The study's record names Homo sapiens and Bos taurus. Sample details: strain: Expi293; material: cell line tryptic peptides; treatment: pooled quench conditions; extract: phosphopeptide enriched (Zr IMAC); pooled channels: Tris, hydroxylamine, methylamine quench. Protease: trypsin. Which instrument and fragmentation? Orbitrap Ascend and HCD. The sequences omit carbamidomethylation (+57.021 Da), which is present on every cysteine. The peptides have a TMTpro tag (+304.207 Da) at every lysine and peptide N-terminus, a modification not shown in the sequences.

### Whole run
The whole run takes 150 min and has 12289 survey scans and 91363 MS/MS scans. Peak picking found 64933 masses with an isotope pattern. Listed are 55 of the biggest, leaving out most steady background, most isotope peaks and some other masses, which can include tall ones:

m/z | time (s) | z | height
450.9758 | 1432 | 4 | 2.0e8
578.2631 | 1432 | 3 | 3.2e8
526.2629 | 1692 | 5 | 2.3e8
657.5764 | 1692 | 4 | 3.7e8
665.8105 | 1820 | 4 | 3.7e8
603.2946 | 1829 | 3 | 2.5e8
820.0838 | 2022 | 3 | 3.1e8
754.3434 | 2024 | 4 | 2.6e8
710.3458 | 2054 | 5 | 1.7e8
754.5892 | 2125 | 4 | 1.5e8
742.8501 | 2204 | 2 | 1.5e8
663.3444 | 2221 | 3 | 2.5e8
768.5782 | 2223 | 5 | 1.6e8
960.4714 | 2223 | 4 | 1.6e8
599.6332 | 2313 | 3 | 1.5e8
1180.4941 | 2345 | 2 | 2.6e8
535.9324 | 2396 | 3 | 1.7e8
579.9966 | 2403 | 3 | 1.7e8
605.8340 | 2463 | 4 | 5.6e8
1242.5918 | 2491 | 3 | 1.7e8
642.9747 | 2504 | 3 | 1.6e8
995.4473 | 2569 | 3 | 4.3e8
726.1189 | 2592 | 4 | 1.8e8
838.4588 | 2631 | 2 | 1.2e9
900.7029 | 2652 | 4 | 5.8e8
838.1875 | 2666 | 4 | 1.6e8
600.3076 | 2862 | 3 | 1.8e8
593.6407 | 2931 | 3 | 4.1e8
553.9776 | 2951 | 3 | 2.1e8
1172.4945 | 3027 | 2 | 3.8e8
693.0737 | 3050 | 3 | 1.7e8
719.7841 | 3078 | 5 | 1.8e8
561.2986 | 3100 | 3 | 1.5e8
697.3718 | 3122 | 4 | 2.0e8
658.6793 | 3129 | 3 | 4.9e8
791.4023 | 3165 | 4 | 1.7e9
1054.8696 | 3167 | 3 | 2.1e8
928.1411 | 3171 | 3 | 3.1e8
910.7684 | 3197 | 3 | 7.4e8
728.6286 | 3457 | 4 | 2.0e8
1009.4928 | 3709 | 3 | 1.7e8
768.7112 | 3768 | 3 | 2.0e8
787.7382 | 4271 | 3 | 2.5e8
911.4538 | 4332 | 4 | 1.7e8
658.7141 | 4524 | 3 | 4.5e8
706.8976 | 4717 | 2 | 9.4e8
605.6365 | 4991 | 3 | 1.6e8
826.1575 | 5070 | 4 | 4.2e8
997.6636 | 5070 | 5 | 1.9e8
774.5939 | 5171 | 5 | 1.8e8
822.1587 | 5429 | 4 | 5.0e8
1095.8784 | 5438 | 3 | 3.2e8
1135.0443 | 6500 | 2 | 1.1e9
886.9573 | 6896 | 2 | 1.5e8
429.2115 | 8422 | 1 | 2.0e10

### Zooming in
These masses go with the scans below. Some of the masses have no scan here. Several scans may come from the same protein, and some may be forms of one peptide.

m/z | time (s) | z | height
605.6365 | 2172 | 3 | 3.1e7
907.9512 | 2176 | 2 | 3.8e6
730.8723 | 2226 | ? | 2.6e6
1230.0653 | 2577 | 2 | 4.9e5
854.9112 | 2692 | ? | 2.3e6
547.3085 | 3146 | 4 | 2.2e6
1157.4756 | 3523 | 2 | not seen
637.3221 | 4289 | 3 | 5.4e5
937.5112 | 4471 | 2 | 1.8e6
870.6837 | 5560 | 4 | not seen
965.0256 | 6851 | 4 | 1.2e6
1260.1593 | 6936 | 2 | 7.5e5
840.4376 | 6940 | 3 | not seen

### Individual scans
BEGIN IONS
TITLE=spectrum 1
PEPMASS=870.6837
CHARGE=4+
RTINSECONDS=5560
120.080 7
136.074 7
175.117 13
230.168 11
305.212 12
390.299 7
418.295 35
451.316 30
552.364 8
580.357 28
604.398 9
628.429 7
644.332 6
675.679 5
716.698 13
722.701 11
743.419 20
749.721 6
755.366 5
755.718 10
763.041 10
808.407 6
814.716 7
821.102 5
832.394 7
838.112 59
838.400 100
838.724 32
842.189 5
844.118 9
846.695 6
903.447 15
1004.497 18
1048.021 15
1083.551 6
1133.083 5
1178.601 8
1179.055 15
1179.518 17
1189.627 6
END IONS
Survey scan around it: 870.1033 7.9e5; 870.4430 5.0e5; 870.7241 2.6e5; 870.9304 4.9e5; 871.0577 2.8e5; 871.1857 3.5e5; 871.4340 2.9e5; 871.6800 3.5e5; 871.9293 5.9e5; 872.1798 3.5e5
Explained peaks: b_1 = 418.295, y_1 = 451.316, y_2 = 580.357, y_3 = 743.419, y_5 = 1004.497, y_4 = 903.447, whole tag = 305.212, b_3 = 628.429, imm Y = 136.074, a_1 = 390.299, b_19-H3PO4 2+ = 1189.627, b_17-H3PO4 2+ = 1083.551, b_17 3+ = 755.366, b_18-H3PO4 2+ = 1133.083
Top hit: LPIS[Phospho]SSTSNLHVDREQDVITCYEK
Chance of being right: 0.30
Other possibilities: LPISS[Phospho]STSNLHVDREQDVITCYEK (0.25); LPISSS[Phospho]TSNLHVDREQDVITCYEK (0.15); LPISSSTS[Phospho]NLHVDREQDVITCYEK (0.15)
These differ only in where the modification sits.
Source protein: Tetratricopeptide repeat protein 7B (TTC7B, Q86TV6)

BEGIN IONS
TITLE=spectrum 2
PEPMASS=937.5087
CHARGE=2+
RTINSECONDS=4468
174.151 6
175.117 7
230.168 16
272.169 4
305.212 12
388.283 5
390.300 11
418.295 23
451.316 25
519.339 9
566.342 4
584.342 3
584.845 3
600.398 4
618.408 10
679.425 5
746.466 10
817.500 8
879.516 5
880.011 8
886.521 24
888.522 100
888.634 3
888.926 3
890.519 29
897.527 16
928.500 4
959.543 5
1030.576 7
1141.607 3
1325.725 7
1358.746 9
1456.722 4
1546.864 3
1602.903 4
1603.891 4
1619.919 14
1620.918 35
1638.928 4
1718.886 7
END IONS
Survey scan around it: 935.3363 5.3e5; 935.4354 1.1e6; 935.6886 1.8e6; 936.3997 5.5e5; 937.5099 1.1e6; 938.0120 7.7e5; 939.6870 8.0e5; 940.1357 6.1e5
Explained peaks: precursor-H3PO4 2+ = 888.522, y_5 = 890.519, y_1 = 451.316, b_6-H3PO4 = 886.521, b_1 = 418.295, whole tag = 305.212, a_1 = 390.300, b_3 = 618.408, b_4 = 746.466, b_2 = 519.339, y_10-H3PO4 = 1358.746, b_5 = 817.500, b_10-H3PO4 = 1325.725, y_7-H3PO4 = 1030.576, y_3 = 679.425, y_6-H3PO4 = 959.543, y_2 = 566.342, precursor-H2O 2+ = 928.500, b_3-H2O = 600.398, y_10 = 1456.722
Top hit: ITVQAS[Phospho]PNLDK
Chance of being right: 0.99
Other possibilities: none
Source protein: Mitogen-activated protein kinase kinase kinase 21 (MAP3K21, Q5TCX8)

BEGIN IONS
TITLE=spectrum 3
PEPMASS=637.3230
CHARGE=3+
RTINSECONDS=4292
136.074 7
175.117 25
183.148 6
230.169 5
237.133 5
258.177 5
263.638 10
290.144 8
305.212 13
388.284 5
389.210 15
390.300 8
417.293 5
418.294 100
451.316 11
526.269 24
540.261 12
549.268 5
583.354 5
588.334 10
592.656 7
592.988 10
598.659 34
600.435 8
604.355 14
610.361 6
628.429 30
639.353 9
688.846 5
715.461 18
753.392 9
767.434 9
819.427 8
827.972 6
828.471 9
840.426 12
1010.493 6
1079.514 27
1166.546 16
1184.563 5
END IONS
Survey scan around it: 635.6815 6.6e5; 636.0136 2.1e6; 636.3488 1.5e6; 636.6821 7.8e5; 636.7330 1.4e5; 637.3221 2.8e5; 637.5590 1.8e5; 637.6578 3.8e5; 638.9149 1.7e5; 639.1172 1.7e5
Explained peaks: b_1 = 418.294, b_3 = 628.429, y_1 = 175.117, y_4 = 526.269, b_4 = 715.461, y_3 = 389.210, whole tag = 305.212, y_7 = 840.426, y_4 2+ = 263.638, y_6 = 753.392, y_5 = 639.353, y_2 = 290.144, a_1 = 390.300, a_3 = 600.435, y_9-H3PO4 = 1010.493, internal HV = 237.133, y_11-H3PO4 = 1184.563, y_10-H3PO4 2+ = 549.268
Top hit: LPISSS[Phospho]TSNLHVDR
Chance of being right: 0.50
Other possibilities: LPISSST[Phospho]SNLHVDR (0.25); LPISS[Phospho]STSNLHVDR (0.15)
These differ only in where the modification sits.
Source protein: Tetratricopeptide repeat protein 7B (TTC7B, Q86TV6)

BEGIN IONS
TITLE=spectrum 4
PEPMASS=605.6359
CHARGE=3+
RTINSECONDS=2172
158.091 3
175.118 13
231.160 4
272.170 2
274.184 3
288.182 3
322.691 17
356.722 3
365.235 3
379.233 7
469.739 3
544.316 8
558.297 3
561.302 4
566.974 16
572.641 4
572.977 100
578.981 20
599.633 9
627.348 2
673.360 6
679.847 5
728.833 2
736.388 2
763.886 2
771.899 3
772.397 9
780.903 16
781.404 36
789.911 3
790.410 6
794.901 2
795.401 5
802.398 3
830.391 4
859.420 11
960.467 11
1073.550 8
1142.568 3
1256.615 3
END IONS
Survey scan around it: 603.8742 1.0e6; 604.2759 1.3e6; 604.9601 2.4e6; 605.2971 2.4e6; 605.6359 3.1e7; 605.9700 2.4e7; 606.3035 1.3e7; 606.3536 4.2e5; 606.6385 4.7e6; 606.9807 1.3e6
Explained peaks: precursor-H3PO4 3+ = 572.977, b_3-H3PO4 2+ = 322.691, y_1 = 175.118, y_8 = 859.420, y_9 = 960.467, precursor-H2O 3+ = 599.633, y_10 = 1073.550, y_5 = 544.316, b_4-H3PO4 2+ = 379.233, y_6 = 673.360, b_10-H3PO4 2+ = 679.847, b_1 2+ = 231.160, y_11-H3PO4 = 1142.568, b_5-H2O 2+ = 469.739, y_1-NH3 = 158.091, y_7 = 802.398, b_2 2+ = 288.182, y_12-H3PO4 = 1256.615, b_11-H3PO4 2+ = 736.388, b_10 2+ = 728.833
Top hit: RNS[Phospho]LTGEEGQLAR
Chance of being right: 0.99
Other possibilities: none
Source protein: Sphingosine-1-phosphate phosphatase 1 (SGPP1, Q9BX95)

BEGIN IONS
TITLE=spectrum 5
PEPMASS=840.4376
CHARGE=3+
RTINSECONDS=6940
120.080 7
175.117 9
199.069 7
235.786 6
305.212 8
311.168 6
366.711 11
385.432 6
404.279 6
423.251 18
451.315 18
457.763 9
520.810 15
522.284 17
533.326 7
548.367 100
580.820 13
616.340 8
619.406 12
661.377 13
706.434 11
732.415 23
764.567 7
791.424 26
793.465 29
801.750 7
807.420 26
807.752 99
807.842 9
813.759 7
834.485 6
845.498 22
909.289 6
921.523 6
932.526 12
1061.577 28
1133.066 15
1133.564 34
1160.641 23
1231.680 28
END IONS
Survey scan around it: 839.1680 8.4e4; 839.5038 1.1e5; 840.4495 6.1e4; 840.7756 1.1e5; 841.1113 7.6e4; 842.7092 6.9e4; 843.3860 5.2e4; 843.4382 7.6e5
Explained peaks: y_2 = 548.367, y_5 = 793.465, b_7 = 1061.577, b_9 = 1231.680, b_4 = 732.415, b_8 = 1160.641, b_5 = 845.498, y_1 = 451.315, b_3 = 661.377, y_3 = 619.406, b_6 = 932.526, y_4 = 706.434, whole tag = 305.212, b_2 = 533.326, y_6 = 921.523, b_1 = 404.279
Top hit: VEQALSEVASS[Phospho]LQSSAPK
Chance of being right: 0.70
Other possibilities: VEQALSEVAS[Phospho]SLQSSAPK (0.30)
These differ only in where the modification sits.
Source protein: Tetratricopeptide repeat protein 7B (TTC7B, Q86TV6)

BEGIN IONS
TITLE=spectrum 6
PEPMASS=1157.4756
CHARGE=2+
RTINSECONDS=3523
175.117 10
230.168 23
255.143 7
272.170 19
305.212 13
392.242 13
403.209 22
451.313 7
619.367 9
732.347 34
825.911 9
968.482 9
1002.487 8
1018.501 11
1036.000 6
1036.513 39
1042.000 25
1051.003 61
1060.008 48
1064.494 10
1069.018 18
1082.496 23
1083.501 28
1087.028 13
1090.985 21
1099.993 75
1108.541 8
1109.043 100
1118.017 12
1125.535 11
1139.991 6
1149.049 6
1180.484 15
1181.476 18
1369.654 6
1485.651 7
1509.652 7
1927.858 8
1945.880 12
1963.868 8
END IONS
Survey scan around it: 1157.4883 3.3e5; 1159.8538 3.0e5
Explained peaks: b_8-H3PO4 = 1036.513, y_6 = 732.347, y_10-H3PO4 isotope = 1083.501, y_10-H3PO4 = 1082.496, y_3 = 403.209, y_2 = 272.170, y_10 = 1180.484, whole tag = 305.212, b_1 = 392.242, y_1 = 175.117, b_3 = 619.367, y_2-NH3 = 255.143
Top hit: SLNSSSSS[Phospho]PPSS[Phospho]PTMMPR
Chance of being right: 0.30
Other possibilities: SLNS[Phospho]SSSSPPSS[Phospho]PTMMPR (0.25); SLNSS[Phospho]SSSPPSS[Phospho]PTMMPR (0.10); SLNSSSSS[Phospho]PPS[Phospho]SPTMMPR (0.05)
These differ only in where the modification sits.
Source protein: Mitogen-activated protein kinase kinase kinase 21 (MAP3K21, Q5TCX8), if the peptide is right

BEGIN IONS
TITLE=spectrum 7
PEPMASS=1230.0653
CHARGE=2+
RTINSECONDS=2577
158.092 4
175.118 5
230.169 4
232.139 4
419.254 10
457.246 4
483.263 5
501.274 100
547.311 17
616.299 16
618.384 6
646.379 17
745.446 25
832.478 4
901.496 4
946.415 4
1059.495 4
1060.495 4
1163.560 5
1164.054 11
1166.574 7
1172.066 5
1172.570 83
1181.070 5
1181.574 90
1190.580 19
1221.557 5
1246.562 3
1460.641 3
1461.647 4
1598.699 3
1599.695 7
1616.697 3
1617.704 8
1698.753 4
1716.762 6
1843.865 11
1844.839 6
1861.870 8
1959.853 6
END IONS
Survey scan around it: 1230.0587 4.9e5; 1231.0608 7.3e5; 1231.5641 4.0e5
Explained peaks: y_5 = 501.274, b_4 = 745.446, b_2 = 547.311, b_3 = 646.379, y_6 = 616.299, b_1 = 419.254, a_3 = 618.384, y_1 = 175.118, y_5-H2O = 483.263, precursor-NH3 2+ = 1221.557, precursor-H3PO4 2+ = 1181.070, y_1-NH3 = 158.092, y_9 = 946.415, b_6-H3PO4 = 901.496, y_14 isotope = 1461.647, y_10 isotope = 1060.495, y_10 = 1059.495, b_5 = 832.478, y_2 = 232.139, y_16-H3PO4 = 1616.697, y_14 = 1460.641
Top hit: NQVVSS[Phospho]TNGELNTDDPTAGR
Chance of being right: 0.90
Other possibilities: none
Source protein: Isoform 3 of Casein kinase I isoform gamma-3 (CSNK1G3, Q9Y6M4-3) (or a close relative)

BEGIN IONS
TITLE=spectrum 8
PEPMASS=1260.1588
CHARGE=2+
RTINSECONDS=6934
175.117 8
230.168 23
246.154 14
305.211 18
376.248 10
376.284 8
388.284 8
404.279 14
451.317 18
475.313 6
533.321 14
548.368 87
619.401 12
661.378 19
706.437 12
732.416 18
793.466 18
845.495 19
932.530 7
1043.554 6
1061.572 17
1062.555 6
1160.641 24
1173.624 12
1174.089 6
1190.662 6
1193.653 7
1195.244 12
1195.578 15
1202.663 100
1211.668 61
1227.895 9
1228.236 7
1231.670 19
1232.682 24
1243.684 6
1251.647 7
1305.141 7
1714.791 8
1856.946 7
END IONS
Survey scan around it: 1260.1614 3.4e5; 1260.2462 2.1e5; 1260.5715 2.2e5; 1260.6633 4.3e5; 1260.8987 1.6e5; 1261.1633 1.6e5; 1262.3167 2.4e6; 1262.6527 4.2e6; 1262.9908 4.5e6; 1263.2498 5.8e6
Explained peaks: y_2 = 548.368, b_9 isotope = 1232.682, b_8 = 1160.641, b_5 = 845.495, b_9 = 1231.670, b_3 = 661.378, y_5 = 793.466, whole tag = 305.211, y_1 = 451.317, b_4 = 732.416, b_7 = 1061.572, b_1 = 404.279, b_2 = 533.321, y_3 = 619.401, y_4 = 706.437, a_1 = 376.284, b_6 = 932.530, precursor-NH3 2+ = 1251.647, y_9-H3PO4 = 1190.662, b_7-H2O = 1043.554
Top hit: VEQALSEVASS[Phospho]LQSSAPK
Chance of being right: 0.65
Other possibilities: VEQALSEVAS[Phospho]SLQSSAPK (0.35)
These differ only in where the modification sits.
Source protein: Tetratricopeptide repeat protein 7B (TTC7B, Q86TV6)

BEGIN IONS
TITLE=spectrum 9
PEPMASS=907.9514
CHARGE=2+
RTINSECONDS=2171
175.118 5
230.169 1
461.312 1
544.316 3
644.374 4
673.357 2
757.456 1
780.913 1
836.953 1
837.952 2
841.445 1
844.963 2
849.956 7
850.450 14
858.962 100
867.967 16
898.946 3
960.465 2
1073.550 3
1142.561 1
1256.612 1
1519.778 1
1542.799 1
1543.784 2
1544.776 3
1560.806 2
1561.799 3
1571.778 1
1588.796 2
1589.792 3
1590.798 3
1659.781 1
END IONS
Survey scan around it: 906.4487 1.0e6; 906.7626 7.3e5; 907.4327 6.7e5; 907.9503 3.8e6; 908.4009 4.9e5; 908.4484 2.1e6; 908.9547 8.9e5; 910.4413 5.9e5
The same neutral mass as scan 4, in a different charge state and at about the same time. Recurring here: scan 4's y_1, y_5, y_6, y_9 and y_10.
Explained peaks: precursor-H3PO4 2+ = 858.962, y_1 = 175.118, b_3-H3PO4 = 644.374, y_5 = 544.316, precursor-H2O 2+ = 898.946, y_10 = 1073.550, y_9 = 960.465, y_6 = 673.357, b_1 = 461.312, y_12-H3PO4 = 1256.612, b_12-H3PO4 = 1542.799, b_4-H3PO4 = 757.456
Top hit: RNS[Phospho]LTGEEGQLAR
Chance of being right: 0.99
Other possibilities: none
Source protein: Sphingosine-1-phosphate phosphatase 1 (SGPP1, Q9BX95)

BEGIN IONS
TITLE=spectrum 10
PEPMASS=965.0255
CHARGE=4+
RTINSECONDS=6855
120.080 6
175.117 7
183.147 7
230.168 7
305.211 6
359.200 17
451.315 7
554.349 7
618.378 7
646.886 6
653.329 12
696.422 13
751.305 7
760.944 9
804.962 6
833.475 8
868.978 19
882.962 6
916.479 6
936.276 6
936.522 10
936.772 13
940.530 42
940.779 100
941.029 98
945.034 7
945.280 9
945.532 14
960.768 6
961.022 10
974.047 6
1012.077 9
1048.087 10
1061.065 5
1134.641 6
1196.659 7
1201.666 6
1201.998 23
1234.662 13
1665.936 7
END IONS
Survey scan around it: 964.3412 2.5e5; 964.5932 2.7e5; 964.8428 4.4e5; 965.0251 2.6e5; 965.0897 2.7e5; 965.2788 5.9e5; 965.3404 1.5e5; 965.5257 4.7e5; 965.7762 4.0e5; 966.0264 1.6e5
Explained peaks: precursor-H3PO4 4+ isotope = 940.779, precursor-H3PO4 4+ 2nd isotope = 941.029, precursor-H3PO4 4+ = 940.530, b_10 2+ = 868.978, y_3 = 359.200, b_7 2+ = 696.422, y_6-H3PO4 = 653.329, precursor-NH3 4+ isotope = 961.022, y_15-H3PO4 2+ = 1012.077, b_8 2+ = 760.944, y_12-H3PO4 2+ = 833.475, y_6 = 751.305, y_12-H3PO4 = 1665.936, y_1 = 175.117, b_5 2+ = 618.378, b_4 2+ = 554.349, whole tag = 305.211, b_12 2+ = 974.047, b_6 2+ = 646.886, precursor-NH3 4+ = 960.768, imm F = 120.080, y_15 2+ = 1061.065
Top hit: LKQEQGVESEPLFPILKQEPQS[Phospho]PSR
Chance of being right: 0.90
Other possibilities: none
Source protein: Splicing factor Cactin (CACTIN, Q8WUQ7)

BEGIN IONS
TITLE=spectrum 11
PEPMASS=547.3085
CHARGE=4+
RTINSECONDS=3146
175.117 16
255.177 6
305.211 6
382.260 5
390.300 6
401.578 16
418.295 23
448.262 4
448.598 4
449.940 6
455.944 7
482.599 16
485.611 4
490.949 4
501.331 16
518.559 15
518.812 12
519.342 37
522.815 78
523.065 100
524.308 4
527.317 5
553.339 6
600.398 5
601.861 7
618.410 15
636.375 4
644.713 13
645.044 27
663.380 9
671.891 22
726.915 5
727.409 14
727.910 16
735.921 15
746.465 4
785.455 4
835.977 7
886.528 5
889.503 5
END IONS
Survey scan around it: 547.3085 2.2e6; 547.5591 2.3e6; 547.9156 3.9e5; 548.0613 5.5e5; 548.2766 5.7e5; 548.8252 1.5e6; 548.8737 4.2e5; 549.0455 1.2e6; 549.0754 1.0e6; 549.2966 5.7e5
Compared with scan 2, this peptide measures about 312.20 Da heavier. The peaks in common include that scan's b_1, b_2, b_3 and b_4.
Explained peaks: precursor-H3PO4 4+ isotope = 523.065, precursor-H3PO4 4+ = 522.815, b_2 = 519.342, b_1 = 418.295, y_9-H3PO4 2+ = 671.891, y_7 3+ = 401.578, y_1 = 175.117, b_2-H2O = 501.331, b_3 = 618.410, y_10-H3PO4 2+ = 735.921, y_7 2+ = 601.861, y_12-H3PO4 2+ = 835.977, y_3 3+ = 255.177, a_1 = 390.300, whole tag = 305.211, y_6 2+ = 553.339, b_6-H3PO4 = 886.528, y_3 2+ = 382.260, b_3-H2O = 600.398, b_4 = 746.465, y_11-H3PO4 2+ = 785.455, y_8-H3PO4 2+ = 636.375
Top hit: ITVQAS[Phospho]PNLDKRR
Chance of being right: 0.99
Other possibilities: none
Source protein: Mitogen-activated protein kinase kinase kinase 21 (MAP3K21, Q5TCX8)

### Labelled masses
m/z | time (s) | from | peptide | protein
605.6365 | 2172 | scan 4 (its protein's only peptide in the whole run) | RNS[Phospho]LTGEEGQLAR | SGPP1 (rests on one peptide)
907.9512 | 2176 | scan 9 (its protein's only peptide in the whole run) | RNS[Phospho]LTGEEGQLAR | SGPP1 (rests on one peptide)
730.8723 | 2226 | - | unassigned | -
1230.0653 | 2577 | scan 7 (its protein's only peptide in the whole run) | NQVVSS[Phospho]TNGELNTDDPTAGR | CSNK1G3 (or a close relative) (rests on one peptide)
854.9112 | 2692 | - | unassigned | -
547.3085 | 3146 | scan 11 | ITVQAS[Phospho]PNLDKRR | MAP3K21
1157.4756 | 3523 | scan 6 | SLNSSSSS[Phospho]PPSS[Phospho]PTMMPR (only a guess) | MAP3K21, if the peptide is right
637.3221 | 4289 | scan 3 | LPISSS[Phospho]TSNLHVDR (site uncertain) | TTC7B
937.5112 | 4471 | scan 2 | ITVQAS[Phospho]PNLDK | MAP3K21
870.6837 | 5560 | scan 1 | LPIS[Phospho]SSTSNLHVDREQDVITCYEK (site uncertain) | TTC7B
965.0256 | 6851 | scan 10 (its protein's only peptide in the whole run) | LKQEQGVESEPLFPILKQEPQS[Phospho]PSR | CACTIN (rests on one peptide)
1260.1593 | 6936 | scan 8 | VEQALSEVASS[Phospho]LQSSAPK (site uncertain) | TTC7B
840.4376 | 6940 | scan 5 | VEQALSEVASS[Phospho]LQSSAPK (site uncertain) | TTC7B

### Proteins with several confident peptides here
- Scans 1, 3, 5 and 8: 3 peptides of Tetratricopeptide repeat protein 7B (TTC7B, Q86TV6). These scans cover residues 155-178 and 668-685 of its 843 residues.
- Scans 2 and 11: 2 peptides of Mitogen-activated protein kinase kinase kinase 21 (MAP3K21, Q5TCX8). These scans cover residues 523-535 of its 1036 residues. Scan 6 may belong here too.